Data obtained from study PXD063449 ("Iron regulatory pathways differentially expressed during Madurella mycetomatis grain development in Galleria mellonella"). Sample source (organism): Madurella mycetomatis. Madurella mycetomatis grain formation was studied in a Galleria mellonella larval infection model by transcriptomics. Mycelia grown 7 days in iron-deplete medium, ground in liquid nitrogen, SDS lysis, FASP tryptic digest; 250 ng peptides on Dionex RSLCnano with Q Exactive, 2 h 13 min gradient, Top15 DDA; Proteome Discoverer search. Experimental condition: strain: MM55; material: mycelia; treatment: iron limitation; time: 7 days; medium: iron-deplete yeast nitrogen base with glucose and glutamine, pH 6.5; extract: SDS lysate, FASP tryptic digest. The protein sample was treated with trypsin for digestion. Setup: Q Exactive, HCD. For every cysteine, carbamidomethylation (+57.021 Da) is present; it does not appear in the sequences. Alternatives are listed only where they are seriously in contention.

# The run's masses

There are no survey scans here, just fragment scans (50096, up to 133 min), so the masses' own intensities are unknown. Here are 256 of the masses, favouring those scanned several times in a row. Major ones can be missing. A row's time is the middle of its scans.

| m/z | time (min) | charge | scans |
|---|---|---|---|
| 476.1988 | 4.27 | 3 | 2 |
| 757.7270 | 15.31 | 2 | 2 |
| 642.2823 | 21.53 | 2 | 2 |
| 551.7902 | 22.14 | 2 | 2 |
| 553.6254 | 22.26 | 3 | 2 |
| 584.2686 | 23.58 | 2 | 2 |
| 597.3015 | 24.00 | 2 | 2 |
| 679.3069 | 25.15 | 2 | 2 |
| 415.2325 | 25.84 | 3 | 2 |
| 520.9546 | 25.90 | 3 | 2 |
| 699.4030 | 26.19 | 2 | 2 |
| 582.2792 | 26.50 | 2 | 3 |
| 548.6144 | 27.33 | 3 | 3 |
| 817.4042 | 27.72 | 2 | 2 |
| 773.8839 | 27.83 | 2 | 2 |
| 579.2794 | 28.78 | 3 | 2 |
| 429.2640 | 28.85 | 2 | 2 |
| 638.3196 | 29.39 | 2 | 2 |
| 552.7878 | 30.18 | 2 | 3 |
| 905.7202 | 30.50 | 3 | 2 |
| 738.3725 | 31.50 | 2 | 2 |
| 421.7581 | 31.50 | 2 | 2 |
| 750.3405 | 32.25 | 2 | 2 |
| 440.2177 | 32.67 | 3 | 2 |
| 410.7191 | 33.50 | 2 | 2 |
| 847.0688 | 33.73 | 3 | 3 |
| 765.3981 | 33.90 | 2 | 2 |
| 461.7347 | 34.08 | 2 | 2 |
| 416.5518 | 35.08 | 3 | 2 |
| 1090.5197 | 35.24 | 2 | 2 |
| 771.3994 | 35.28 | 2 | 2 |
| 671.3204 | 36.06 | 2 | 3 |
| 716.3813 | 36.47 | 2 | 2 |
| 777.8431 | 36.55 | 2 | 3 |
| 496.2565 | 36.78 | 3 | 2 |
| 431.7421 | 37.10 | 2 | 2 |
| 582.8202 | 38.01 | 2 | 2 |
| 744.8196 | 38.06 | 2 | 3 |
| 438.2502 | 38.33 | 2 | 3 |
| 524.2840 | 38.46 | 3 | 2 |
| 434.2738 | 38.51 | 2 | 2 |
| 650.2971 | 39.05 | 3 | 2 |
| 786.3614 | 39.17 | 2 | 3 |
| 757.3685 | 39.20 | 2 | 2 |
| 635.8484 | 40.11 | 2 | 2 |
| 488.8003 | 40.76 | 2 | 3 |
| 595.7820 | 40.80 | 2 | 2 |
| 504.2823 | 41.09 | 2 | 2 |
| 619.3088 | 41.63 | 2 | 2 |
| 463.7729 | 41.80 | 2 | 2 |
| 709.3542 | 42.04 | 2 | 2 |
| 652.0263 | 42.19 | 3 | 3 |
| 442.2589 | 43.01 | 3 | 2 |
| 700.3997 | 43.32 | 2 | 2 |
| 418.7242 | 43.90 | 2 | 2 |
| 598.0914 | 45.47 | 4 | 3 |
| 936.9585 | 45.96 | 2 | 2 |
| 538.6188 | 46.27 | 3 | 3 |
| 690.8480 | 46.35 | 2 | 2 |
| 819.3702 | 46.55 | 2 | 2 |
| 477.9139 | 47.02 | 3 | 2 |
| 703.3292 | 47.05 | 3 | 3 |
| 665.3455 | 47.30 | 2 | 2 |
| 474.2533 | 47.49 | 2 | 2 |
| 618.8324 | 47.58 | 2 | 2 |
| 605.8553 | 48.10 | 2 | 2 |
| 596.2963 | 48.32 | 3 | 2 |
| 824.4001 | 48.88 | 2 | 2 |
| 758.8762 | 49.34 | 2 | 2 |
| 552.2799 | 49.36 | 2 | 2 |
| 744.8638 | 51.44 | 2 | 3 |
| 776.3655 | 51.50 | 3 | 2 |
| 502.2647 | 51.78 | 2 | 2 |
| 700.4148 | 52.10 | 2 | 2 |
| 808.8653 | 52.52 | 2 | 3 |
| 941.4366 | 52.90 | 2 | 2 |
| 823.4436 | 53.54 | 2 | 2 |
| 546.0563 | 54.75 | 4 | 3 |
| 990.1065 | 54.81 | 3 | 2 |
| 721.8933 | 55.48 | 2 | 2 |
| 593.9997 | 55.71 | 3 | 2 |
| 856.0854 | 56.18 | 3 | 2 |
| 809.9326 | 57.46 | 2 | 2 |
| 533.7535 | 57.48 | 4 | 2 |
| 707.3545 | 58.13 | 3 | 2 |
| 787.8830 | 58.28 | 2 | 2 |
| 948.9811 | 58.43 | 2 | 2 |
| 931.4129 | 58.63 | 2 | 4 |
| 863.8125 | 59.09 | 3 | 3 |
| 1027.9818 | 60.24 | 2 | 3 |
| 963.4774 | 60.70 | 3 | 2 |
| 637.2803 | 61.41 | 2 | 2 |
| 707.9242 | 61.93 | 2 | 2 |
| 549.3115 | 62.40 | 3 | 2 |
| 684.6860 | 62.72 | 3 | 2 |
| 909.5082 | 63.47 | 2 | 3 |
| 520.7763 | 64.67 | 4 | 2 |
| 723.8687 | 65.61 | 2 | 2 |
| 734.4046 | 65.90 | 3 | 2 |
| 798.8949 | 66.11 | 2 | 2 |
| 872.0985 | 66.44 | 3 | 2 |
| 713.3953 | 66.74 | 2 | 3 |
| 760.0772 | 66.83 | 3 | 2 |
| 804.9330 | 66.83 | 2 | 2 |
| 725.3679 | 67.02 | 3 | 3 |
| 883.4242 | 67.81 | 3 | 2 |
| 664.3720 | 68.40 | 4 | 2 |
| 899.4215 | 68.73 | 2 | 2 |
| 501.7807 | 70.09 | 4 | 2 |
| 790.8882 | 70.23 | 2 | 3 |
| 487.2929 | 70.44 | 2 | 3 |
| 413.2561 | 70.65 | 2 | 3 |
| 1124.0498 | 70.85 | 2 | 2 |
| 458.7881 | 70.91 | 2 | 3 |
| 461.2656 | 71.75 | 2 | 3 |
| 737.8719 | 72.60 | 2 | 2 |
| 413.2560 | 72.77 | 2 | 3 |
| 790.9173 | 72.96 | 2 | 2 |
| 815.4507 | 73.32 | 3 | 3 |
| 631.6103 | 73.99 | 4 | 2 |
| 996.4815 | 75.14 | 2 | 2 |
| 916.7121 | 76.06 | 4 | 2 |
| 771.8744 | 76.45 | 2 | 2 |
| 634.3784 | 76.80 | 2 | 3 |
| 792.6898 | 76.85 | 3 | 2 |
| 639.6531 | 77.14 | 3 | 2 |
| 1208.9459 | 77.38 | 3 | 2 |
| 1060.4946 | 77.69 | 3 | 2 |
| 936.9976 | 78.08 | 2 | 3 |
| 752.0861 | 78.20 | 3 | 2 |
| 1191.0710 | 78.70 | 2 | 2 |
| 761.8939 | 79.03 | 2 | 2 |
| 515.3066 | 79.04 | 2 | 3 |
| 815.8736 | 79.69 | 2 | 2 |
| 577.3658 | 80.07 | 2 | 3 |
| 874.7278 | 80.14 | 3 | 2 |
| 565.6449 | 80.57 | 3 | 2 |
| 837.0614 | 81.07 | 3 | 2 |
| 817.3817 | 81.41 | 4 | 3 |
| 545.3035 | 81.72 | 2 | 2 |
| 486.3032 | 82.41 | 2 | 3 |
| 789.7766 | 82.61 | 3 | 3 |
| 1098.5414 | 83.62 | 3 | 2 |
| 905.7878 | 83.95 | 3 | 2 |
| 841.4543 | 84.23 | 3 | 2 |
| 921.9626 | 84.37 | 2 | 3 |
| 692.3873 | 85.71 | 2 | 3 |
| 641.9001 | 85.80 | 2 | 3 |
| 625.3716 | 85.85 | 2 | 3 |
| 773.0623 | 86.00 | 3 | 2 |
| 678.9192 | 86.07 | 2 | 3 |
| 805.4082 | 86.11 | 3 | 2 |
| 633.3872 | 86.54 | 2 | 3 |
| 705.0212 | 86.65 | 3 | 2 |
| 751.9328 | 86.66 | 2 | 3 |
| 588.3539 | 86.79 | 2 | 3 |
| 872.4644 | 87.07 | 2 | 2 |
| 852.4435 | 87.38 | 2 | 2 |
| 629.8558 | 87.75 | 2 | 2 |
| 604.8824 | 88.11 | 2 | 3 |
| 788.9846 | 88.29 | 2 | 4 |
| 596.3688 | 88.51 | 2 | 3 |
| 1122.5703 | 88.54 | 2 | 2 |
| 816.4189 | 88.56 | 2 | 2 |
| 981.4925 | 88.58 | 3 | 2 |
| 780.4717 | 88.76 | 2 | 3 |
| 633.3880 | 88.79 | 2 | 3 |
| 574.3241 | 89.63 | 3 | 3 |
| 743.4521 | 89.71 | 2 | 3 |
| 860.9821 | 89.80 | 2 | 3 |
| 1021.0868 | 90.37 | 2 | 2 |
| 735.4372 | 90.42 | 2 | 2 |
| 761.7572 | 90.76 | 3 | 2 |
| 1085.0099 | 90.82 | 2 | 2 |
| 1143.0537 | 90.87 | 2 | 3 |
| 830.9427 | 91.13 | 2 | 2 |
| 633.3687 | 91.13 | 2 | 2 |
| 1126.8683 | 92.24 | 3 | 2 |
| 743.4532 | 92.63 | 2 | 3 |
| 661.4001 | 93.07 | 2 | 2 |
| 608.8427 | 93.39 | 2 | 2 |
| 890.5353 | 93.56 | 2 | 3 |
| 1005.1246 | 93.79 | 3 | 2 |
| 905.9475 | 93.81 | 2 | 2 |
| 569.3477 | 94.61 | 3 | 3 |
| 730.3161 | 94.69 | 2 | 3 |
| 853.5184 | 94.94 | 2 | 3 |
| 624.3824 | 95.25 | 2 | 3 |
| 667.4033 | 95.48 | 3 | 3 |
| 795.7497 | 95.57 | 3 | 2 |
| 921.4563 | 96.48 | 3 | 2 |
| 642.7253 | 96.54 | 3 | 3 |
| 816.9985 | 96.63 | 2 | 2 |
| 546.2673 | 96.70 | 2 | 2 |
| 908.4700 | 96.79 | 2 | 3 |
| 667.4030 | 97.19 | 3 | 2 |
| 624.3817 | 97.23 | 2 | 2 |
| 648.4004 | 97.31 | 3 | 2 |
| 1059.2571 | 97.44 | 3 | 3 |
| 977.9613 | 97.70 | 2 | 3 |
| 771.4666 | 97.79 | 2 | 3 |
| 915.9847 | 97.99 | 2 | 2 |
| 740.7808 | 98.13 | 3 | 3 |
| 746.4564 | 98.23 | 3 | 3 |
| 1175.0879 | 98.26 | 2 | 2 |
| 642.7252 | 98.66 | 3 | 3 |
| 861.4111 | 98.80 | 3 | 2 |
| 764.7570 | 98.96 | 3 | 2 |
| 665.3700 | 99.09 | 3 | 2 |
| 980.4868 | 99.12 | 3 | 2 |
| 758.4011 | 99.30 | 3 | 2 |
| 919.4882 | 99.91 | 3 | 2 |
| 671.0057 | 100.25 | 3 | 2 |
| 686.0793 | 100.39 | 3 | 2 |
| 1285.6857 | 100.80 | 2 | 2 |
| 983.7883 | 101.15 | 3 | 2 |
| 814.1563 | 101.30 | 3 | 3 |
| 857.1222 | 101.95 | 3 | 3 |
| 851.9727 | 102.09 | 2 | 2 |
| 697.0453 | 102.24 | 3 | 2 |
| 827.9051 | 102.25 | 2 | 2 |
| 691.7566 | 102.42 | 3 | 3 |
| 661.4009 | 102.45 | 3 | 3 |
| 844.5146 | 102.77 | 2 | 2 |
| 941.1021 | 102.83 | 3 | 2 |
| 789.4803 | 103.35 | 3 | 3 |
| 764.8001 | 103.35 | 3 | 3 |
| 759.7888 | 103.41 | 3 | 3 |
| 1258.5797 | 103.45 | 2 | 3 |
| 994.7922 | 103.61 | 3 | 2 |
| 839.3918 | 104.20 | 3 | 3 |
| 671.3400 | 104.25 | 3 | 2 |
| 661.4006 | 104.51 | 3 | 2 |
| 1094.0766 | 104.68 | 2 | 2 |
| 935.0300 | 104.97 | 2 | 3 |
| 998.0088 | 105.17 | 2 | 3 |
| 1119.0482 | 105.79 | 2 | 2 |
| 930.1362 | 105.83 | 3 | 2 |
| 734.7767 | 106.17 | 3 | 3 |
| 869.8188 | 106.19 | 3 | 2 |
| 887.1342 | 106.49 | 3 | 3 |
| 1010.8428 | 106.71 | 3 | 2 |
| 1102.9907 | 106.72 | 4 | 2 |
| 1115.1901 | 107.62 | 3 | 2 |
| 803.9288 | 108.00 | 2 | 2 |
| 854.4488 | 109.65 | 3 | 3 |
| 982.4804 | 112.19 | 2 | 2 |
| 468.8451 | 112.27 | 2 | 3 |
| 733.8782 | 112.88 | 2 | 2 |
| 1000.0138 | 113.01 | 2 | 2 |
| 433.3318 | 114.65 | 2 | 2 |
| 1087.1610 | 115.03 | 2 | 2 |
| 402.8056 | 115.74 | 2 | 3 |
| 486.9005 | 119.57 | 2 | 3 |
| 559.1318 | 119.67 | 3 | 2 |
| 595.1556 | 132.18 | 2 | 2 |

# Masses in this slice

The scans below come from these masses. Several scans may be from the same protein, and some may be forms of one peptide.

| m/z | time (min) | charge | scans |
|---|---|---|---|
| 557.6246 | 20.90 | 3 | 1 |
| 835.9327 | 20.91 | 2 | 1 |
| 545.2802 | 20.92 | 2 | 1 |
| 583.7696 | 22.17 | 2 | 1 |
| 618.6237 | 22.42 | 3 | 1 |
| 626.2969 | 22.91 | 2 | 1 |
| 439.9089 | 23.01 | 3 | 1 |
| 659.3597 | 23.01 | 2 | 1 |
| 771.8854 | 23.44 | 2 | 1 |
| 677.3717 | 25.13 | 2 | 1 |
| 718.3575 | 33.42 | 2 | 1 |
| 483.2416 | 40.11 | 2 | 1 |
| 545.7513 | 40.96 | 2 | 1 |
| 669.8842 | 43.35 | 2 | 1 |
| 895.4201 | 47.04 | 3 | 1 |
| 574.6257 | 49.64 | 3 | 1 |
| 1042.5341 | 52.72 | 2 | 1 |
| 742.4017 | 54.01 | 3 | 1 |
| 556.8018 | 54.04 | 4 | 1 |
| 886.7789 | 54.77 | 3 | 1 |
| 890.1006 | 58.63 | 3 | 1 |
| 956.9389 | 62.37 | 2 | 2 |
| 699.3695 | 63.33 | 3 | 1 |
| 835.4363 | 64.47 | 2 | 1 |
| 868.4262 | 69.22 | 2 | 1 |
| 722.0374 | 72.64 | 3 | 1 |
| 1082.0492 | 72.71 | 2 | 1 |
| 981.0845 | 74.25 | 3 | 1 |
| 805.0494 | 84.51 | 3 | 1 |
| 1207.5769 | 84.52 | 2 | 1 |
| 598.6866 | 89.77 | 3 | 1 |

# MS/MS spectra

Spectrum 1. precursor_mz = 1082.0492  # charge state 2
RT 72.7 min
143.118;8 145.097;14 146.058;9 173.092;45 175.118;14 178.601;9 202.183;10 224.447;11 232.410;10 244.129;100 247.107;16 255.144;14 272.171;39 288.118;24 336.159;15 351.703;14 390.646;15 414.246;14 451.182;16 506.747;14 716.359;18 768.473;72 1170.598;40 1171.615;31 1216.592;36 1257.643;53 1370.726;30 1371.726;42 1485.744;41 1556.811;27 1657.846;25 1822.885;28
Marked peaks:
175.118  y1 +R
272.171  y2 +P
768.473  y7
1257.643  y12
1370.726  y13 +L
1485.744  y14 +D
1657.846  y16 +TA
173.092  b2 +TA
244.129  b3 +A
255.144  y2-NH3
145.097  a2
288.118  int(TAD)
451.182  int(YTAD)
1371.726  y13+i
Best candidate: TAAVYTADLSSAEDVANLVPR
Conf.: 99%
Source protein: Gluconate 5-dehydrogenase (MMYC01_204017, A0A175W540)

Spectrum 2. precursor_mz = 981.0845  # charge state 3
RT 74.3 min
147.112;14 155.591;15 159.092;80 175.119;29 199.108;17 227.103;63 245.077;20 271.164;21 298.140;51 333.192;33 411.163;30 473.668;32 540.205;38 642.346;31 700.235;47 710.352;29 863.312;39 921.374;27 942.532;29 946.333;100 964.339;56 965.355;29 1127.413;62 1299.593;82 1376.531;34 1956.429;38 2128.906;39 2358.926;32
Marked peaks:
147.112  y1 +K
333.192  y2 +W
710.352  y5 +ETF
1299.593  y10
411.163  b4
540.205  b5 +E
700.235  b6 +C
964.339  b8 +YT
1127.413  b9 +Y
946.333  b8-H2O
473.668  b8-H2O(2+)
199.108  int(TP)
227.103  int(PE)
245.077  int(DE)
298.140  int(PEA)
159.092  immonium W
Best candidate: TGHDECYTYVQWTPEAYEETFWK at M+1
Conf.: 80%
Next best: TGHDECYTYVQ(+0.98)WTPEAYEETFWK, 10%
The 1 Da shift has two readings: isotope or deamidation.
Source protein: GH16 domain-containing protein (MMYC01_202994, A0A175WDP7)

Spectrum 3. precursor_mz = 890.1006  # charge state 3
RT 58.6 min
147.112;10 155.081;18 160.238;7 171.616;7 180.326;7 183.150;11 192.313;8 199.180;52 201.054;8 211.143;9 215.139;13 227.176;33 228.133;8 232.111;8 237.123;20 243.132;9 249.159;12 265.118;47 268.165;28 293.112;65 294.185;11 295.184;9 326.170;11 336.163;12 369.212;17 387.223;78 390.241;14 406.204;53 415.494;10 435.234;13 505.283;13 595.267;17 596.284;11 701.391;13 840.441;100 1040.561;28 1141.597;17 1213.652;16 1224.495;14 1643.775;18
Marked peaks:
147.112  y1 +K
406.204  y3 +CV
505.283  y4 +V
840.441  y7 +PTH
1040.561  y9 +SL
1141.597  y10 +T
1643.775  y15
227.176  b2 +LL
390.241  b3 +Y
199.180  a2
435.234  int(PTHV)
595.267  int(PTHVC)
Best candidate: LLYELTYEDNSDATSLPTHVCVK
Conf.: 90%
Source protein: CHK kinase-like domain-containing protein (MMYC01_210014, A0A175VQ13)

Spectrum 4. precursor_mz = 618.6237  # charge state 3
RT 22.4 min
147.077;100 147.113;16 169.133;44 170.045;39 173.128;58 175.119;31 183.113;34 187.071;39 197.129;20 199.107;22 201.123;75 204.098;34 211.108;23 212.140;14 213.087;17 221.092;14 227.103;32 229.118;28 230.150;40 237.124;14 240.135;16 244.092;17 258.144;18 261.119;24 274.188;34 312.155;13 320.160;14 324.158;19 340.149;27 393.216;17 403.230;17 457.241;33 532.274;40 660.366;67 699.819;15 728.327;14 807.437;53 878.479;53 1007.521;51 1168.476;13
Marked peaks:
147.077  y1 +Q
204.098  y2 +G
261.119  y3 +G
457.241  y5 +PV
230.150  b2 +TK
393.216  b3 +Y
728.327  b6 +GYD
187.071  y2-NH3
244.092  y3-NH3
212.140  b2-H2O
324.158  int(PEP)
Best candidate: TKYGYDADKEPEPVGGQ
Conf.: 90%
Source protein: Acyl-CoA-binding protein (MMYC01_206260, A0A175VYI1)

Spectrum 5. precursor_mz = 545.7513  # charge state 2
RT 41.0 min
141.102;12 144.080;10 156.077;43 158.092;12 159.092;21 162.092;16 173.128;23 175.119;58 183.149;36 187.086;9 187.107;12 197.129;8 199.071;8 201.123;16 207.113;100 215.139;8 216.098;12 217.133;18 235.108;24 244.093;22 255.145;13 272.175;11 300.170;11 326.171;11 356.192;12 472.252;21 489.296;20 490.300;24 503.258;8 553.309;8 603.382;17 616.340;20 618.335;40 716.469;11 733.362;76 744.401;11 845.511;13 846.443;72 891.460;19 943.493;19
Marked peaks:
156.077  y1 +H
255.145  y2 +V
356.192  y3 +T
235.108  b2 +SF
207.113  a2
159.092  immonium W
Best candidate: SFANEWTVH
Conf.: 50%
Source protein: Gluconate 5-dehydrogenase (MMYC01_204017, A0A175W540), if the peptide is right

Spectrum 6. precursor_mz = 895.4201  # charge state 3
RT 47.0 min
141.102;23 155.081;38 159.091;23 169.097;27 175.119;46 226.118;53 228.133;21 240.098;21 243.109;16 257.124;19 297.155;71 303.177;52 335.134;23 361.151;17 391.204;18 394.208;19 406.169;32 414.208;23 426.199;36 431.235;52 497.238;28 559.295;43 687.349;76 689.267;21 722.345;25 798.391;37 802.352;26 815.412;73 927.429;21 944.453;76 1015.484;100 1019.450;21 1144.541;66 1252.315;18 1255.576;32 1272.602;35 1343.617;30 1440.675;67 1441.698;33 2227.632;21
Marked peaks:
175.119  y1 +R
303.177  y2 +Q
431.235  y3 +Q
559.295  y4 +Q
687.349  y5 +Q
815.412  y6 +Q
944.453  y7 +E
1015.484  y8 +A
1144.541  y9 +E
1272.602  y10 +Q
1343.617  y11 +A
1440.675  y12 +P
335.134  b3 +YGN
406.169  b4 +A
1019.450  b9
414.208  y3-NH3
798.391  y6-NH3
927.429  y7-NH3
1255.576  y10-NH3
689.267  b6-NH3
802.352  b7-NH3
141.102  int(AP-CO)
155.081  int(PG)
169.097  int(AP)
226.118  int(APG)
228.133  int(NL)
243.109  int(GNA)
257.124  int(QQ)
297.155  int(PAQ)
394.208  int(PGAPA)
426.199  int(PAQE)
497.238  int(PAQEA)
159.091  immonium W
Best candidate: YGNAWNLEAPGAPAQEAEQQQQQR
Conf.: 99%
Source protein: Ribosomal protein bL31m N-terminal domain-containing protein (MMYC01_207921, A0A175VSE8)

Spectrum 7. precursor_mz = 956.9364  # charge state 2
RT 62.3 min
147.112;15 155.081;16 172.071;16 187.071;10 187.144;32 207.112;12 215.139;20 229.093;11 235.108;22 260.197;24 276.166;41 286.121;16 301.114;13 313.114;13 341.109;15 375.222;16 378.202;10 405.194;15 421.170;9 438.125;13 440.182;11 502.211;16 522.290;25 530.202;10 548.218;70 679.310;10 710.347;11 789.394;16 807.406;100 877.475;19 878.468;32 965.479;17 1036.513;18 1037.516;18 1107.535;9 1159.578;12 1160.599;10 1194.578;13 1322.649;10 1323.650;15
Marked peaks:
147.112  y1 +K
260.197  y2 +L
375.222  y3 +D
522.290  y4 +F
710.347  y6 +GM
807.406  y7 +P
965.479  y9 +SA
1036.513  y10 +A
1107.535  y11 +A
1194.578  y12 +S
789.394  y7-H2O
1323.650  y13-H2O
440.182  b5-NH3
229.093  int(GNG)
286.121  int(PGM)
301.114  int(NGE)
421.170  int(DFSA)
548.218  int(PGMFD)
1037.516  y10+i
Best candidate: VGNGEDFSAASAPGMFDLK
Conf.: 99%
Source protein: Acyl-CoA-binding protein (MMYC01_206260, A0A175VYI1)

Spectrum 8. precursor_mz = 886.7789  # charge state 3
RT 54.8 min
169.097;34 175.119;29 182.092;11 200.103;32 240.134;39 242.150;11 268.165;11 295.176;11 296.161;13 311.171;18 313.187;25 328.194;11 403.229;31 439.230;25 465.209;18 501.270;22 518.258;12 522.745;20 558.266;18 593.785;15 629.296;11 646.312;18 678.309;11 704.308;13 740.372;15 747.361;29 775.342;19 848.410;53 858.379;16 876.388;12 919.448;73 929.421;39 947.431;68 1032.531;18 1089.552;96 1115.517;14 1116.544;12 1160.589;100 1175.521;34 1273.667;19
Marked peaks:
175.119  y1 +R
403.229  y3 +VE
518.258  y4 +D
646.312  y5 +Q
747.361  y6 +T
848.410  y7 +T
919.448  y8 +A
1032.531  y9 +L
1089.552  y10 +G
1160.589  y11 +A
1273.667  y12 +I
704.308  b6
775.342  b7 +A
876.388  b8 +T
947.431  b9 +A
522.745  b10(2+) +P
1115.517  b11 +A
558.266  b11(2+)
593.785  b12(2+) +A
629.296  b13(2+) +A
858.379  b8-H2O
929.421  b9-H2O
465.209  b9-H2O(2+)
169.097  int(AP)
200.103  int(AQ)
240.134  int(APA)
242.150  int(QI)
311.171  int(APAA)
313.187  int(AQI)
439.230  int(PAAAQ)
Best candidate: (+42.01)-SSTEKEATAPAAAQIAGLATTQDVER
Conf.: 99%
Source protein: Glucose transporter rco-3 (MMYC01_203272, A0A175W9A8)

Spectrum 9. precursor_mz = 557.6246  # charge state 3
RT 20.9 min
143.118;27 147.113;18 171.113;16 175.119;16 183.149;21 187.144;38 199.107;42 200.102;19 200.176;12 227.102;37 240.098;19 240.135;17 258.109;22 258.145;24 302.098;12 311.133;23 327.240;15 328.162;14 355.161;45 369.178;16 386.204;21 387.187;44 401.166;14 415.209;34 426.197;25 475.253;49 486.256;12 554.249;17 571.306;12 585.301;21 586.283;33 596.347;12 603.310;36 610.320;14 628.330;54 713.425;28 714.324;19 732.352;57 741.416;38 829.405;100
Marked peaks:
147.113  y1 +K
475.253  y4 +AQE
603.310  y5 +Q
732.352  y6 +E
829.405  y7 +P
415.209  y7(2+)
327.240  b3 +KVV
571.306  b5 +ED
628.330  b6 +G
741.416  b7 +I
258.145  y2-H2O
386.204  y3-H2O
387.187  y3-NH3
585.301  y5-H2O
586.283  y5-NH3
610.320  b6-H2O
200.176  a2
143.118  int(GI-CO)
171.113  int(GI)
199.107  int(TP)
200.102  int(QA)
227.102  int(PE)
240.098  int(EQ-H2O)
258.109  int(EQ)
302.098  int(EDG)
328.162  int(QAQ)
355.161  int(PEQ)
401.166  int(VEDG)
426.197  int(PEQA)
Best candidate: KVVEDGITPEQAQEK
Conf.: 99%
Source protein: Acyl-CoA-binding protein (MMYC01_206260, A0A175VYI1)

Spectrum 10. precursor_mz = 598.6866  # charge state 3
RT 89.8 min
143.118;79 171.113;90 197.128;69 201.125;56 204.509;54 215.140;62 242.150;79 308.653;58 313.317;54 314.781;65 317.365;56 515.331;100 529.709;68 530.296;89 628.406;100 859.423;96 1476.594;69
Marked peaks:
515.331  y4
628.406  y5 +L
171.113  b2 +AV
242.150  b3 +A
143.118  a2
Best candidate: AVALALAEAGADILLVQR
Conf.: 60%
Source protein: Gluconate 5-dehydrogenase (MMYC01_204017, A0A175W540), if the peptide is right

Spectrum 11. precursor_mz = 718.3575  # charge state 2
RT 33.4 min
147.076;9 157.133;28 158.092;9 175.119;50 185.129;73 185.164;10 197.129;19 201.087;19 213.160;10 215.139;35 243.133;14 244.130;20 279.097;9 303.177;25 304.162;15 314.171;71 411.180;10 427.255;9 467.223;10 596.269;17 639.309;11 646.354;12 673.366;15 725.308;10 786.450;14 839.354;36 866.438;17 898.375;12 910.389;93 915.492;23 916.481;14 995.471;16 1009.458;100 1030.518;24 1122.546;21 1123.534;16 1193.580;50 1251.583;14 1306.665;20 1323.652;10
Marked peaks:
175.119  y1 +R
304.162  y2 +E
467.223  y3 +Y
596.269  y4 +E
725.308  y5 +E
839.354  y6 +N
910.389  y7 +A
1009.458  y8 +V
1122.546  y9 +I
1251.583  y10 +E
185.129  b2 +LA
314.171  b3 +E
427.255  b4 +I
158.092  y1-NH3
411.180  y6-H2O(2+)
157.133  a2
185.164  int(IV-CO)
201.087  int(AE)
213.160  int(IV)
215.139  int(EI-CO)
243.133  int(EI)
Best candidate: LAEIVANEEYER
Conf.: 99%
Source protein: Glucose transporter rco-3 (MMYC01_203272, A0A175W9A8)

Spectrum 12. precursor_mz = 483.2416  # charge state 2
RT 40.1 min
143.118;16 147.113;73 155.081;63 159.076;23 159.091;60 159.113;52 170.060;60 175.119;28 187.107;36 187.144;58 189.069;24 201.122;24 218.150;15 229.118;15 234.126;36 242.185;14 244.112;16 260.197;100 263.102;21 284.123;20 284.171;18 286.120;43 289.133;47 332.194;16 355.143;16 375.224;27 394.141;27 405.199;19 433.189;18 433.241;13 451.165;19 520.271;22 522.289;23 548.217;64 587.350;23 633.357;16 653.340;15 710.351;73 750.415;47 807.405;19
Compared with scan 7, this peptide measures about 947.39 Da lighter. The peaks in common include that scan's y1, y2, y3, y4, y6 and y7.
Marked peaks:
147.113  y1 +K
260.197  y2 +L
375.224  y3 +D
522.289  y4 +F
710.351  y6 +GM
807.405  y7 +P
159.076  b2 +SA
242.185  y2-H2O
286.120  int(PGM)
394.141  int(MFD)
433.189  int(PGMF)
451.165  int(GMFD)
548.217  int(PGMFD)
Best candidate: SAPGMFDLK
Conf.: 99%
Source protein: Acyl-CoA-binding protein (MMYC01_206260, A0A175VYI1)

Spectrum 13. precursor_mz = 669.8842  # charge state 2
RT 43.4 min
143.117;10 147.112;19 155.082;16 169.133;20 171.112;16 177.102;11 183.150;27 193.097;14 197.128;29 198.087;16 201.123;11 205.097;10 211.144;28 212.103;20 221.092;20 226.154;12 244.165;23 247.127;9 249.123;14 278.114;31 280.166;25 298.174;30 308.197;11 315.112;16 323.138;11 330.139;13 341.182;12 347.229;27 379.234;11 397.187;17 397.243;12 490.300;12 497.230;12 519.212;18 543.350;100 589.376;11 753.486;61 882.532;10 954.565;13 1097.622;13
Marked peaks:
147.112  y1 +K
347.229  y3 +TV
543.350  y5 +PV
753.486  y7 +PL
882.532  y8 +E
1097.622  y11 +GSA
280.166  int(PVT-H2O)
298.174  int(PVT)
308.197  int(PLP)
397.243  int(PVTV)
Best candidate: GALGSAEPLPVTVK
Conf.: 90%
Source protein: CHK kinase-like domain-containing protein (MMYC01_210014, A0A175VQ13)

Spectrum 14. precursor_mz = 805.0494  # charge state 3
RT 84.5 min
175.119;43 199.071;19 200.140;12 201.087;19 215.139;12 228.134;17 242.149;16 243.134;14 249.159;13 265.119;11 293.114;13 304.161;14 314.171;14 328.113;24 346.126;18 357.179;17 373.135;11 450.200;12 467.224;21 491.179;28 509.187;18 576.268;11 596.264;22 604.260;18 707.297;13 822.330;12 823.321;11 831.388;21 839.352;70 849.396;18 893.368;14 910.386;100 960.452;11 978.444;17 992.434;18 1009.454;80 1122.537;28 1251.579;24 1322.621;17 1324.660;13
Compared with scan 11, this peptide measures about 977.43 Da heavier. Shared peaks include that scan's y2, y3, y4, y6, y7, y8, y9 and y10.
Marked peaks:
175.119  y1 +R
304.161  y2 +E
467.224  y3 +Y
596.264  y4 +E
839.352  y6 +NE
910.386  y7 +A
1009.454  y8 +V
1122.537  y9 +I
1251.579  y10 +E
1322.621  y11 +A
346.126  b3 +ESE
509.187  b4 +Y
849.396  b7 +IQV
978.444  b8 +E
450.200  y3-NH3
707.297  y5-H2O
822.330  y6-NH3
893.368  y7-NH3
992.434  y8-NH3
199.071  b2-H2O
328.113  b3-H2O
491.179  b4-H2O
604.260  b5-H2O
831.388  b7-H2O
200.140  int(QV-CO)
201.087  int(AE)
215.139  int(EL-CO)
228.134  int(QV)
242.149  int(IQ)
243.134  int(EL)
265.119  int(EY-CO)
293.114  int(EY)
314.171  int(ELA)
357.179  int(QVE)
373.135  int(NEE)
Best candidate: ESEYIQVELAEIVANEEYER
Conf.: 99%
Source protein: Glucose transporter rco-3 (MMYC01_203272, A0A175W9A8)

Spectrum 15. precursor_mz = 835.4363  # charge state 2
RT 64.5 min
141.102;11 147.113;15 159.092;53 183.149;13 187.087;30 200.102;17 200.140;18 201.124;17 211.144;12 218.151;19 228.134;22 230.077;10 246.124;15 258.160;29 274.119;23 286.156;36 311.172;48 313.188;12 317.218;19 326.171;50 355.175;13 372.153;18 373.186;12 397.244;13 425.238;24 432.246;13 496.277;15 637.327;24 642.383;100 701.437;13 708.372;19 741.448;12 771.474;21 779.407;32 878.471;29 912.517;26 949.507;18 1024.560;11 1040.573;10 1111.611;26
Marked peaks:
147.113  y1 +K
218.151  y2 +A
317.218  y3 +V
432.246  y4 +D
642.383  y6 +PL
741.448  y7 +V
912.517  y9 +GN
1040.573  y10 +Q
1111.611  y11 +A
286.156  b2 +VW
373.186  b3 +S
200.140  y2-H2O
201.124  y2-NH3
355.175  b3-H2O
258.160  a2
183.149  int(PL-CO)
200.102  int(AQ)
211.144  int(PL)
246.124  int(WS-CO)
274.119  int(WS)
311.172  int(NVP)
326.171  int(PLD)
425.238  int(VPLD)
496.277  int(PLDVA)
159.092  immonium W
Best candidate: VWSWAQGNVPLDVAK
Conf.: 99%
Source protein: GH16 domain-containing protein (MMYC01_202994, A0A175WDP7)

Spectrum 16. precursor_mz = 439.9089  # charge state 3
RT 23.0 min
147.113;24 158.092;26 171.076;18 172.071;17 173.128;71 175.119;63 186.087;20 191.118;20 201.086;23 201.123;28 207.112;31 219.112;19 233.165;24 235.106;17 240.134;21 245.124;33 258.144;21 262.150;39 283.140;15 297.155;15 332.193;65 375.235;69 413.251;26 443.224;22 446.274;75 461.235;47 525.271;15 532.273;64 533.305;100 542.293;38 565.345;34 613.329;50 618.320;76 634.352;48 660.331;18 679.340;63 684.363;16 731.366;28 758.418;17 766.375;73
Marked peaks:
175.119  y1 +R
262.150  y2 +S
375.235  y3 +L
446.274  y4 +A
533.305  y5 +S
634.352  y6 +T
413.251  b4
542.293  b5 +E
613.329  b6 +A
684.363  b7 +A
158.092  y1-NH3
245.124  y2-NH3
758.418  y8-H2O
283.140  b3-NH3
525.271  b5-NH3
172.071  int(GN)
173.128  int(LS-CO)
201.086  int(EA)
201.123  int(LS)
Best candidate: KGNLEAATSALSR
Conf.: 99%
Source protein: Glucose transporter rco-3 (MMYC01_203272, A0A175W9A8)

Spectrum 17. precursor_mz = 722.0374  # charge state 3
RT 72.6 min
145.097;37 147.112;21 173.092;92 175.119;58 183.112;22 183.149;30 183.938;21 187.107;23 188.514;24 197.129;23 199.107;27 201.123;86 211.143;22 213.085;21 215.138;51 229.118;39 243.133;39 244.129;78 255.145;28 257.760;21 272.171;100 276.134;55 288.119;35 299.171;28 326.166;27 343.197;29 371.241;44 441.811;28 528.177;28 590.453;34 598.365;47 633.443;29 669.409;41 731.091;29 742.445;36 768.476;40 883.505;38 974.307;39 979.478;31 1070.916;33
Marked peaks:
175.119  y1 +R
272.171  y2 +P
371.241  y3 +V
598.365  y5 +NL
669.409  y6 +A
768.476  y7 +V
883.505  y8 +D
173.092  b2 +TA
244.129  b3 +A
343.197  b4 +V
255.145  y2-NH3
145.097  a2
183.112  int(LS-H2O)
197.129  int(VP)
201.123  int(LS)
229.118  int(DL)
288.119  int(TAD)
299.171  int(ANL)
Best candidate: TAAVYTADLSSAEDVANLVPR at M+1
Conf.: 99%
Source protein: Gluconate 5-dehydrogenase (MMYC01_204017, A0A175W540)

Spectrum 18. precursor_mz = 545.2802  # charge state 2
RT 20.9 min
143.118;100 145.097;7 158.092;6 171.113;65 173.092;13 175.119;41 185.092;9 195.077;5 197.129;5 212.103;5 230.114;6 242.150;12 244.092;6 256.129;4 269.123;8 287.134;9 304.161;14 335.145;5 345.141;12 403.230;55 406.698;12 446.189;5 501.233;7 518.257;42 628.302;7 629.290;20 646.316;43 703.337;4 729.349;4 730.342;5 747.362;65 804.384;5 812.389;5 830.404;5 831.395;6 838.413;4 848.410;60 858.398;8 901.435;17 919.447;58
Compared with scan 8, this peptide measures about 1568.77 Da lighter. The peaks in common include that scan's y1, y3, y4, y5, y6, y7 and y8.
Marked peaks:
175.119  y1 +R
304.161  y2 +E
403.230  y3 +V
518.257  y4 +D
646.316  y5 +Q
747.362  y6 +T
848.410  y7 +T
919.447  y8 +A
171.113  b2 +GL
242.150  b3 +A
158.092  y1-NH3
287.134  y2-NH3
501.233  y4-NH3
628.302  y5-H2O
629.290  y5-NH3
729.349  y6-H2O
730.342  y6-NH3
830.404  y7-H2O
901.435  y8-H2O
143.118  a2
145.097  int(AT-CO)
173.092  int(AT)
212.103  int(TQ-H2O)
230.114  int(TQ)
244.092  int(QD)
345.141  int(TQD)
446.189  int(TTQD)
Best candidate: GLATTQDVER
Conf.: 99%
Source protein: Glucose transporter rco-3 (MMYC01_203272, A0A175W9A8)

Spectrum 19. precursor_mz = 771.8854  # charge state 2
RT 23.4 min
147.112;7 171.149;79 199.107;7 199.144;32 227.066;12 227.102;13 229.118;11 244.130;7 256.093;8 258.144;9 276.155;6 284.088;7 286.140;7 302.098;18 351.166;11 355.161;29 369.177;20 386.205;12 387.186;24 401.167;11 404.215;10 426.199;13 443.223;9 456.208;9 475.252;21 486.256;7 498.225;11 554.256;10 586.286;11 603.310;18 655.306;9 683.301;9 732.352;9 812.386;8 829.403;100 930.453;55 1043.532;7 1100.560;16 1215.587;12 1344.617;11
Against scan 9, this peptide measures about 128.10 Da lighter. Shared peaks include scan 9's y1, y4, y5, y6 and y7. Moved by the same mass: scan 9's b3 to 199.144 (b2 here).
Marked peaks:
147.112  y1 +K
276.155  y2 +E
404.215  y3 +Q
475.252  y4 +A
603.310  y5 +Q
732.352  y6 +E
829.403  y7 +P
930.453  y8 +T
1043.532  y9 +I
1100.560  y10 +G
1215.587  y11 +D
1344.617  y12 +E
199.144  b2 +VV
258.144  y2-H2O
386.205  y3-H2O
387.186  y3-NH3
586.286  y5-NH3
812.386  y7-NH3
171.149  a2
199.107  int(TP)
227.102  int(PE)
229.118  int(VE)
284.088  int(EDG-H2O)
286.140  int(DGI)
302.098  int(EDG)
355.161  int(PEQ)
401.167  int(VEDG)
426.199  int(PEQA)
456.208  int(TPEQ)
554.256  int(PEQAQ)
683.301  int(PEQAQE)
Best candidate: VVEDGITPEQAQEK
Conf.: 99%
Source protein: Acyl-CoA-binding protein (MMYC01_206260, A0A175VYI1)

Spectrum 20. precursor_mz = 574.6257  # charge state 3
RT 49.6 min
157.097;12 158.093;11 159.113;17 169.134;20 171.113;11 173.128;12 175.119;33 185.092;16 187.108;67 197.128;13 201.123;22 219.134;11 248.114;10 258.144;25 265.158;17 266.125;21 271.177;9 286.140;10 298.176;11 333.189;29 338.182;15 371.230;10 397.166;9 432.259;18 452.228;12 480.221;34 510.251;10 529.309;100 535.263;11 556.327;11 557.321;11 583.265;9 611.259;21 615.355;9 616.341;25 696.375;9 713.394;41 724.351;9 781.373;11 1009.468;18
Marked peaks:
175.119  y1 +R
333.189  y3 +TG
432.259  y4 +V
529.309  y5 +P
265.158  y5(2+)
616.341  y6 +S
713.394  y7 +P
480.221  b5
611.259  b6 +M
724.351  b7 +L
781.373  b8 +G
1009.468  b10 +LD
158.093  y1-NH3
696.375  y7-NH3
187.108  a2
452.228  a5
583.265  a6
157.097  int(VG)
169.134  int(PV-CO)
171.113  int(LG)
173.128  int(VT-CO)
185.092  int(PS)
197.128  int(PV)
201.123  int(VT)
258.144  int(VTG)
266.125  int(GAH)
286.140  int(GLD)
298.176  int(PVT)
397.166  int(GAHM)
Best candidate: DVGAHMLGLDPSPVTGR
Conf.: 99%
Source protein: Gluconate 5-dehydrogenase (MMYC01_204017, A0A175W540)

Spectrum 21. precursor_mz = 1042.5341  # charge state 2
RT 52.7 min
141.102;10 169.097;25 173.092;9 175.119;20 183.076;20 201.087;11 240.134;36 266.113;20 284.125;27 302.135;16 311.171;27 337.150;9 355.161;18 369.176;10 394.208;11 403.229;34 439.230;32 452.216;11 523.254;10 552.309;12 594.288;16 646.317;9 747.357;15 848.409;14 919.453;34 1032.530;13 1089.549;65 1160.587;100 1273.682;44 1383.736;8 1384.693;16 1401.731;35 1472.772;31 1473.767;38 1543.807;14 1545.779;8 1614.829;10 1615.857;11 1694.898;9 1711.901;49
Relative to scan 18, the neutral mass is about 994.51 Da heavier. The peaks in common include scan 18's y1, y3, y5, y6, y7 and y8.
Marked peaks:
175.119  y1 +R
403.229  y3 +VE
646.317  y5 +QD
747.357  y6 +T
848.409  y7 +T
919.453  y8 +A
1032.530  y9 +L
1089.549  y10 +G
1160.587  y11 +A
1273.682  y12 +I
1401.731  y13 +Q
1472.772  y14 +A
1543.807  y15 +A
1614.829  y16 +A
1711.901  y17 +P
201.087  b2 +EA
302.135  b3 +T
1383.736  y13-H2O
1384.693  y13-NH3
183.076  b2-H2O
284.125  b3-H2O
355.161  b4-H2O
452.216  b5-H2O
523.254  b6-H2O
594.288  b7-H2O
173.092  a2
141.102  int(AP-CO)
169.097  int(AP)
240.134  int(APA)
311.171  int(APAA)
439.230  int(PAAAQ)
552.309  int(PAAAQI)
1473.767  y14+i
Best candidate: EATAPAAAQIAGLATTQDVER
Conf.: 99%
Source protein: Glucose transporter rco-3 (MMYC01_203272, A0A175W9A8)

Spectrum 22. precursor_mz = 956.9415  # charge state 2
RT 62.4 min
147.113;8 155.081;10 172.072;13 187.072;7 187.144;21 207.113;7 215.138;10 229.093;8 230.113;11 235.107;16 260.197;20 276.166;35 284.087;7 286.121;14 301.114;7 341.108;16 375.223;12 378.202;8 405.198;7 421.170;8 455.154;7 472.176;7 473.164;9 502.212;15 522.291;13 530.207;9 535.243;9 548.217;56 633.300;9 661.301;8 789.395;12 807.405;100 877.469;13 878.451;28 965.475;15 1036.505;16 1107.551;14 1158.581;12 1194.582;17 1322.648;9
The same precursor as scan 7 and at about the same time. Shared peaks include scan 7's y2, y3, y4, y7, y9, y10, y11 and y12.
Marked peaks:
147.113  y1 +K
260.197  y2 +L
375.223  y3 +D
522.291  y4 +F
807.405  y7 +PGM
878.451  y8 +A
965.475  y9 +S
1036.505  y10 +A
1107.551  y11 +A
1194.582  y12 +S
789.395  y7-H2O
155.081  int(PG)
172.072  int(GN)
187.072  int(GE)
207.113  int(FS-CO)
229.093  int(GNG)
230.113  int(SAA)
235.107  int(FS)
286.121  int(PGM)
301.114  int(NGE)
421.170  int(DFSA)
548.217  int(PGMFD)
661.301  int(PGMFDL)
Best candidate: VGNGEDFSAASAPGMFDLK
Conf.: 99%
Source protein: Acyl-CoA-binding protein (MMYC01_206260, A0A175VYI1)

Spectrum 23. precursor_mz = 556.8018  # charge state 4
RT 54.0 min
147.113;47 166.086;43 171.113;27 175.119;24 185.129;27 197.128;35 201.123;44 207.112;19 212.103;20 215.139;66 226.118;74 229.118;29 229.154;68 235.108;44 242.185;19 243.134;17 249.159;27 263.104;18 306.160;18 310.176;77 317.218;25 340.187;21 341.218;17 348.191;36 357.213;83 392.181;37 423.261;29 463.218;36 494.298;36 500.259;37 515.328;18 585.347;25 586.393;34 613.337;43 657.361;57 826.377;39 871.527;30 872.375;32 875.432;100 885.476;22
Marked peaks:
147.113  y1 +K
310.176  y2 +Y
423.261  y3 +L
494.298  y4 +A
657.361  y5 +Y
885.476  y7 +DI
242.185  b2 +KL
Best candidate: KLTSKPNNDDLLDIYALYK
Conf.: 90%
Source protein: Acyl-CoA-binding protein (MMYC01_206260, A0A175VYI1)

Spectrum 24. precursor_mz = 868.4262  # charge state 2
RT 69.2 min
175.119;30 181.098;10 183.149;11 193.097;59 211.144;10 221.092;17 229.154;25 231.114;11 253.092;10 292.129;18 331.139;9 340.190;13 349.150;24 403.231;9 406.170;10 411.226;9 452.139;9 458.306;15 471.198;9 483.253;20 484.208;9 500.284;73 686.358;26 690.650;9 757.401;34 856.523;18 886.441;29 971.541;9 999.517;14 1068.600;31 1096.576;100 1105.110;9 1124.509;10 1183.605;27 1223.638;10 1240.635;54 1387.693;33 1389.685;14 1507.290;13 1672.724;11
Marked peaks:
175.119  y1 +R
403.231  y3 +VE
500.284  y4 +P
686.358  y5 +W
757.401  y6 +A
886.441  y7 +E
999.517  y8 +L
1096.576  y9 +P
1183.605  y10 +S
1240.635  y11 +G
1387.693  y12 +F
221.092  b2 +GY
349.150  b3 +Q
483.253  y4-NH3
331.139  b3-H2O
193.097  a2
183.149  int(PL-CO)
211.144  int(PL)
292.129  int(YQ)
411.226  int(PLEA)
Best candidate: GYQFGSPLEAWPVER
Conf.: 99%
Source protein: CHK kinase-like domain-containing protein (MMYC01_210014, A0A175VQ13)

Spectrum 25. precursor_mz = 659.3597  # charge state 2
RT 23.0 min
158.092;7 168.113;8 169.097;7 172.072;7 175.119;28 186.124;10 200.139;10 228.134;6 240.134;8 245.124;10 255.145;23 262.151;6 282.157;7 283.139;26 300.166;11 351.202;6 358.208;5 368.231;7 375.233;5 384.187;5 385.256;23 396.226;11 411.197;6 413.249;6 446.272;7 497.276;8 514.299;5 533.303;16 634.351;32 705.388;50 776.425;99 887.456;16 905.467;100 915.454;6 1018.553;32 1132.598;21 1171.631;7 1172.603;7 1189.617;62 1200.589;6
Same neutral mass as scan 16, in a different charge state and at about the same time. The peaks in common include that scan's b4, y1, y2, y3, y4, y5 and y6.
Marked peaks:
175.119  y1 +R
262.151  y2 +S
375.233  y3 +L
446.272  y4 +A
533.303  y5 +S
634.351  y6 +T
705.388  y7 +A
776.425  y8 +A
905.467  y9 +E
1018.553  y10 +L
1132.598  y11 +N
1189.617  y12 +G
186.124  b2 +KG
300.166  b3 +N
413.249  b4 +L
158.092  y1-NH3
245.124  y2-NH3
358.208  y3-NH3
887.456  y9-H2O
168.113  b2-H2O
169.097  b2-NH3
282.157  b3-H2O
283.139  b3-NH3
396.226  b4-NH3
385.256  a4
172.072  int(GN)
200.139  int(NL-CO)
228.134  int(NL)
Best candidate: KGNLEAATSALSR
Conf.: 99%
Source protein: Glucose transporter rco-3 (MMYC01_203272, A0A175W9A8)

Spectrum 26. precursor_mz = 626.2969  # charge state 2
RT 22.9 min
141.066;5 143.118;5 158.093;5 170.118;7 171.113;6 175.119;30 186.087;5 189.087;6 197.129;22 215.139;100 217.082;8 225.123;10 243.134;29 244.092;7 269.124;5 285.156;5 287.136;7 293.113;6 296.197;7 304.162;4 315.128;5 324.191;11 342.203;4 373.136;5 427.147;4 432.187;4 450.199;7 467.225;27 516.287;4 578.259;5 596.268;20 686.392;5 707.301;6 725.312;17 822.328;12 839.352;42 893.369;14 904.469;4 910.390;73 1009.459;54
Relative to scan 11, the neutral mass is about 184.12 Da lighter. Recurring here: scan 11's y1, y2, y3, y4, y5, y6, y7 and y8. Shifted by that mass: that scan's b4 to 243.134 (b2 here).
Marked peaks:
175.119  y1 +R
304.162  y2 +E
467.225  y3 +Y
596.268  y4 +E
725.312  y5 +E
839.352  y6 +N
910.390  y7 +A
1009.459  y8 +V
243.134  b2 +EI
342.203  b3 +V
158.093  y1-NH3
287.136  y2-NH3
450.199  y3-NH3
578.259  y4-H2O
707.301  y5-H2O
822.328  y6-NH3
893.369  y7-NH3
225.123  b2-H2O
324.191  b3-H2O
215.139  a2
143.118  int(VA-CO)
171.113  int(VA)
186.087  int(AN)
244.092  int(NE)
285.156  int(VAN)
293.113  int(EY)
315.128  int(ANE)
373.136  int(NEE)
Best candidate: EIVANEEYER
Conf.: 99%
Source protein: Glucose transporter rco-3 (MMYC01_203272, A0A175W9A8)

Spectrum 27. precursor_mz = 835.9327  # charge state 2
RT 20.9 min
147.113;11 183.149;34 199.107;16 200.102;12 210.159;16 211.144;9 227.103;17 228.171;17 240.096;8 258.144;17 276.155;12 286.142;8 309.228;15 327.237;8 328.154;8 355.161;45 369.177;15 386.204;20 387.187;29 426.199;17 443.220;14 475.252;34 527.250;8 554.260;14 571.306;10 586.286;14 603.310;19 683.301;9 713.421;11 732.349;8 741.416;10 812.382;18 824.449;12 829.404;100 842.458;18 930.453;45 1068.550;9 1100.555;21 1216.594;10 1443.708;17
The same neutral mass as scan 9, at another charge and at about the same time. The peaks in common include that scan's b3, b5, b7, y1, y4, y5, y6 and y7.
Marked peaks:
147.113  y1 +K
276.155  y2 +E
475.252  y4 +AQ
603.310  y5 +Q
732.349  y6 +E
829.404  y7 +P
930.453  y8 +T
1100.555  y10 +GI
1443.708  y13 +VED
228.171  b2 +KV
327.237  b3 +V
571.306  b5 +ED
741.416  b7 +GI
842.458  b8 +T
1068.550  b10 +PE
258.144  y2-H2O
386.204  y3-H2O
387.187  y3-NH3
586.286  y5-NH3
812.382  y7-NH3
210.159  b2-H2O
211.144  b2-NH3
309.228  b3-H2O
824.449  b8-H2O
713.421  a7
199.107  int(TP)
200.102  int(QA)
227.103  int(PE)
286.142  int(DGI)
355.161  int(PEQ)
426.199  int(PEQA)
554.260  int(PEQAQ)
683.301  int(PEQAQE)
Best candidate: KVVEDGITPEQAQEK
Conf.: 99%
Source protein: Acyl-CoA-binding protein (MMYC01_206260, A0A175VYI1)

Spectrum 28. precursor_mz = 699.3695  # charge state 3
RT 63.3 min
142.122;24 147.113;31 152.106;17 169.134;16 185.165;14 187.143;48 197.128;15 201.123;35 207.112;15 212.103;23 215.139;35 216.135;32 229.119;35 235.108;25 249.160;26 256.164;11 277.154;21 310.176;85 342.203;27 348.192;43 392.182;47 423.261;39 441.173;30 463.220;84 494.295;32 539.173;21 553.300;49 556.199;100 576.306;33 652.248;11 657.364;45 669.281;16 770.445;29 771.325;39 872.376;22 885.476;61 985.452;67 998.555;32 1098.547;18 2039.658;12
Relative to scan 23, this peptide measures about 128.09 Da lighter. Shared peaks include scan 23's y1, y2, y3, y4, y5 and y7.
Marked peaks:
147.113  y1 +K
310.176  y2 +Y
423.261  y3 +L
494.295  y4 +A
657.364  y5 +Y
770.445  y6 +I
885.476  y7 +D
998.555  y8 +L
215.139  b2 +LT
985.452  b9
1098.547  b10 +L
197.128  b2-H2O
187.143  a2
342.203  int(DLL)
348.192  int(IYA)
392.182  int(DIY)
441.173  int(PNND)
463.220  int(DIYA)
556.199  int(PNNDD)
669.281  int(PNNDDL)
Best candidate: LTSKPNNDDLLDIYALYK
Conf.: 99%
Source protein: Acyl-CoA-binding protein (MMYC01_206260, A0A175VYI1)

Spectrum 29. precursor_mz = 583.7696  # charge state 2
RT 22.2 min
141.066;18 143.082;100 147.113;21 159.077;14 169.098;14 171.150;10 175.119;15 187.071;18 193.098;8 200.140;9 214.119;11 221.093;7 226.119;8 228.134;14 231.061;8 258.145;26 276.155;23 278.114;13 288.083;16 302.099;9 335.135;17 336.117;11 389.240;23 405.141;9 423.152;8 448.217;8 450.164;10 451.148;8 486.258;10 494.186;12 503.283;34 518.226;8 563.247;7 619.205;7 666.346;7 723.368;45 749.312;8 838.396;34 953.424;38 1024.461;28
Marked peaks:
147.113  y1 +K
276.155  y2 +E
389.240  y3 +L
503.283  y4 +N
666.346  y5 +Y
723.368  y6 +G
838.396  y7 +D
953.424  y8 +D
1024.461  y9 +A
143.082  b2 +AA
214.119  b3 +A
258.145  y2-H2O
486.258  y4-NH3
159.077  int(AD-CO)
187.071  int(AD)
193.098  int(GY-CO)
200.140  int(NL-CO)
221.093  int(GY)
228.134  int(NL)
231.061  int(DD)
278.114  int(YN)
288.083  int(DDG)
302.099  int(ADD)
335.135  int(GYN)
336.117  int(DGY)
448.217  int(GYNL)
450.164  int(DGYN)
451.148  int(DDGY)
Best candidate: AAADDGYNLEK
Conf.: 99%
Source protein: Glucose transporter rco-3 (MMYC01_203272, A0A175W9A8)

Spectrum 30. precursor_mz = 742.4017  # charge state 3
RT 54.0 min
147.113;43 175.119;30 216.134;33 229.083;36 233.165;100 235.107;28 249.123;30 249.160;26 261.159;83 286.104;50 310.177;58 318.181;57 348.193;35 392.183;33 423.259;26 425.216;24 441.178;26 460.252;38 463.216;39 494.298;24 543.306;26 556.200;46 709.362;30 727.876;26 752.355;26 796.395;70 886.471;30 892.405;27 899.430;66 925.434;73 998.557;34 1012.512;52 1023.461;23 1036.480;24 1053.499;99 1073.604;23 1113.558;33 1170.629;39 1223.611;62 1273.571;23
Marked peaks:
147.113  y1 +K
310.177  y2 +Y
423.259  y3 +L
494.298  y4 +A
998.557  y8
1113.558  b10
727.876  b13(2+) +LLD
Best candidate: KLTSKPNNDDLLDIYALYK at M+1
Conf.: 90%
Source protein: Acyl-CoA-binding protein (MMYC01_206260, A0A175VYI1)

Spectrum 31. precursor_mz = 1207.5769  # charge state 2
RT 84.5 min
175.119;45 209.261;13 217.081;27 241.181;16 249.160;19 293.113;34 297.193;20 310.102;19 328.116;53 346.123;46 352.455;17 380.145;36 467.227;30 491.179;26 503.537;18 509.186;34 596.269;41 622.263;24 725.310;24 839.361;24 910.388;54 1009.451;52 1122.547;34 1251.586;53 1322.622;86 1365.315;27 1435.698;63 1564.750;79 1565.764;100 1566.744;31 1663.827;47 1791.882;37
Marked peaks:
175.119  y1 +R
467.227  y3 +YE
596.269  y4 +E
725.310  y5 +E
839.361  y6 +N
910.388  y7 +A
1009.451  y8 +V
1122.547  y9 +I
1251.586  y10 +E
1322.622  y11 +A
1435.698  y12 +L
1564.750  y13 +E
1663.827  y14 +V
1791.882  y15 +Q
217.081  b2 +ES
346.123  b3 +E
509.186  b4 +Y
622.263  b5 +I
328.116  b3-H2O
491.179  b4-H2O
293.113  int(EY)
380.145  int(SEY)
1565.764  y13+i
Best candidate: ESEYIQVELAEIVANEEYER at M+1
Conf.: 99%
Source protein: Glucose transporter rco-3 (MMYC01_203272, A0A175W9A8)

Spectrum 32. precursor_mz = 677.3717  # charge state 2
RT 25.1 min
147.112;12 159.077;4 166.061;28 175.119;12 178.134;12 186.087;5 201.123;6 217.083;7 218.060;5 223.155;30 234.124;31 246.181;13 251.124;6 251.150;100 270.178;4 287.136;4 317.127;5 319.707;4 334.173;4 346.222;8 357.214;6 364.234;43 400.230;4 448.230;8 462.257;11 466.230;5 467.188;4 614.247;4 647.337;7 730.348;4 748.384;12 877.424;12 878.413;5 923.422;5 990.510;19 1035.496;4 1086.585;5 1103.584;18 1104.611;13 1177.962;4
Marked peaks:
147.112  y1 +K
246.181  y2 +V
462.257  y4 +SE
647.337  y6 +GQ
748.384  y7 +T
877.424  y8 +E
990.510  y9 +I
1103.584  y10 +L
251.150  b2 +LH
364.234  b3 +L
357.214  y3-H2O
346.222  b3-H2O
223.155  a2
159.077  int(TG)
186.087  int(GQ)
217.083  int(SE)
287.136  int(TGQ)
Best candidate: LHLIETGQSEVK
Conf.: 99%
Source protein: GH16 domain-containing protein (MMYC01_202994, A0A175WDP7)

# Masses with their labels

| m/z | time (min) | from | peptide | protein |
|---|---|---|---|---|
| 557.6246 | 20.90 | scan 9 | KVVEDGITPEQAQEK | Acyl-CoA-binding protein (A0A175VYI1) |
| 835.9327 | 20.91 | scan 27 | KVVEDGITPEQAQEK | Acyl-CoA-binding protein (A0A175VYI1) |
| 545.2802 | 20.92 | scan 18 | GLATTQDVER | Glucose transporter rco-3 (A0A175W9A8) |
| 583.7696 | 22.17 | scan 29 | AAADDGYNLEK | Glucose transporter rco-3 (A0A175W9A8) |
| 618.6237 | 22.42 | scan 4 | TKYGYDADKEPEPVGGQ | Acyl-CoA-binding protein (A0A175VYI1) |
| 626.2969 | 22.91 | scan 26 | EIVANEEYER | Glucose transporter rco-3 (A0A175W9A8) |
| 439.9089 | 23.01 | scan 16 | KGNLEAATSALSR | Glucose transporter rco-3 (A0A175W9A8) |
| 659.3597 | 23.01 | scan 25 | KGNLEAATSALSR | Glucose transporter rco-3 (A0A175W9A8) |
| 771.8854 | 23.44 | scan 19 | VVEDGITPEQAQEK | Acyl-CoA-binding protein (A0A175VYI1) |
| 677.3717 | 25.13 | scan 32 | LHLIETGQSEVK | GH16 domain-containing protein (A0A175WDP7) |
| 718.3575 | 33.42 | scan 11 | LAEIVANEEYER | Glucose transporter rco-3 (A0A175W9A8) |
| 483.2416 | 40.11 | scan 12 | SAPGMFDLK | Acyl-CoA-binding protein (A0A175VYI1) |
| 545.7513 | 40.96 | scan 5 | SFANEWTVH (only a guess) | Gluconate 5-dehydrogenase (A0A175W540), if the peptide is right |
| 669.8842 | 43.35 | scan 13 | GALGSAEPLPVTVK | CHK kinase-like domain-containing protein (A0A175VQ13) |
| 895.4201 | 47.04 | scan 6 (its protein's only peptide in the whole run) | YGNAWNLEAPGAPAQEAEQQQQQR | Ribosomal protein bL31m N-terminal domain-containing protein (A0A175VSE8) (rests on one peptide) |
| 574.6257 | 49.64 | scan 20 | DVGAHMLGLDPSPVTGR | Gluconate 5-dehydrogenase (A0A175W540) |
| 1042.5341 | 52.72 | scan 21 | EATAPAAAQIAGLATTQDVER | Glucose transporter rco-3 (A0A175W9A8) |
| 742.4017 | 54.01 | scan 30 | KLTSKPNNDDLLDIYALYK at M+1 | Acyl-CoA-binding protein (A0A175VYI1) |
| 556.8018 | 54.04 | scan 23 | KLTSKPNNDDLLDIYALYK | Acyl-CoA-binding protein (A0A175VYI1) |
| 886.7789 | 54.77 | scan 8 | (+42.01)-SSTEKEATAPAAAQIAGLATTQDVER | Glucose transporter rco-3 (A0A175W9A8) |
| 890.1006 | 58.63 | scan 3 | LLYELTYEDNSDATSLPTHVCVK | CHK kinase-like domain-containing protein (A0A175VQ13) |
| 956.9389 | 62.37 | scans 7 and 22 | VGNGEDFSAASAPGMFDLK | Acyl-CoA-binding protein (A0A175VYI1) |
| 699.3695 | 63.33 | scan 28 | LTSKPNNDDLLDIYALYK | Acyl-CoA-binding protein (A0A175VYI1) |
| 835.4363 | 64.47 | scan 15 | VWSWAQGNVPLDVAK | GH16 domain-containing protein (A0A175WDP7) |
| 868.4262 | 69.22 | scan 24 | GYQFGSPLEAWPVER | CHK kinase-like domain-containing protein (A0A175VQ13) |
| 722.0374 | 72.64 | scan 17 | TAAVYTADLSSAEDVANLVPR at M+1 | Gluconate 5-dehydrogenase (A0A175W540) |
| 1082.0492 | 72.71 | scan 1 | TAAVYTADLSSAEDVANLVPR | Gluconate 5-dehydrogenase (A0A175W540) |
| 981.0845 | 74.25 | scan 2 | TGHDECYTYVQWTPEAYEETFWK at M+1 (uncertain) | GH16 domain-containing protein (A0A175WDP7) |
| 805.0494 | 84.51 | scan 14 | ESEYIQVELAEIVANEEYER | Glucose transporter rco-3 (A0A175W9A8) |
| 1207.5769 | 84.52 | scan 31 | ESEYIQVELAEIVANEEYER at M+1 | Glucose transporter rco-3 (A0A175W9A8) |
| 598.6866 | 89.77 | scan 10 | AVALALAEAGADILLVQR (uncertain) | Gluconate 5-dehydrogenase (A0A175W540), if the peptide is right |

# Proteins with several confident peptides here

- Scans 1, 17 and 20: 2 peptides of Gluconate 5-dehydrogenase (MMYC01_204017, A0A175W540). These scans cover residues 55-75 and 123-139 of its 256 residues. Scans 5 and 10 may belong here too.
- Scans 2, 15 and 32: 3 peptides of GH16 domain-containing protein (MMYC01_202994, A0A175WDP7). These scans cover residues 65-76, 220-234 and 289-311 of its 755 residues.
- Scans 3, 13 and 24: 3 peptides of CHK kinase-like domain-containing protein (MMYC01_210014, A0A175VQ13). These scans cover residues 12-25, 56-78 and 140-154 of its 373 residues.
- Scans 4, 7, 9, 12, 19, 22, 23, 27, 28 and 30: 7 peptides of Acyl-CoA-binding protein (MMYC01_206260, A0A175VYI1). These scans cover residues 17-54, 64-78 and 88-104 of its 104 residues.
- Scans 8, 11, 14, 16, 18, 21, 25, 26, 29 and 31: 8 peptides of Glucose transporter rco-3 (MMYC01_203272, A0A175W9A8). These scans cover residues 2-27, 236-248, 255-274 and 541-551 of its 558 residues.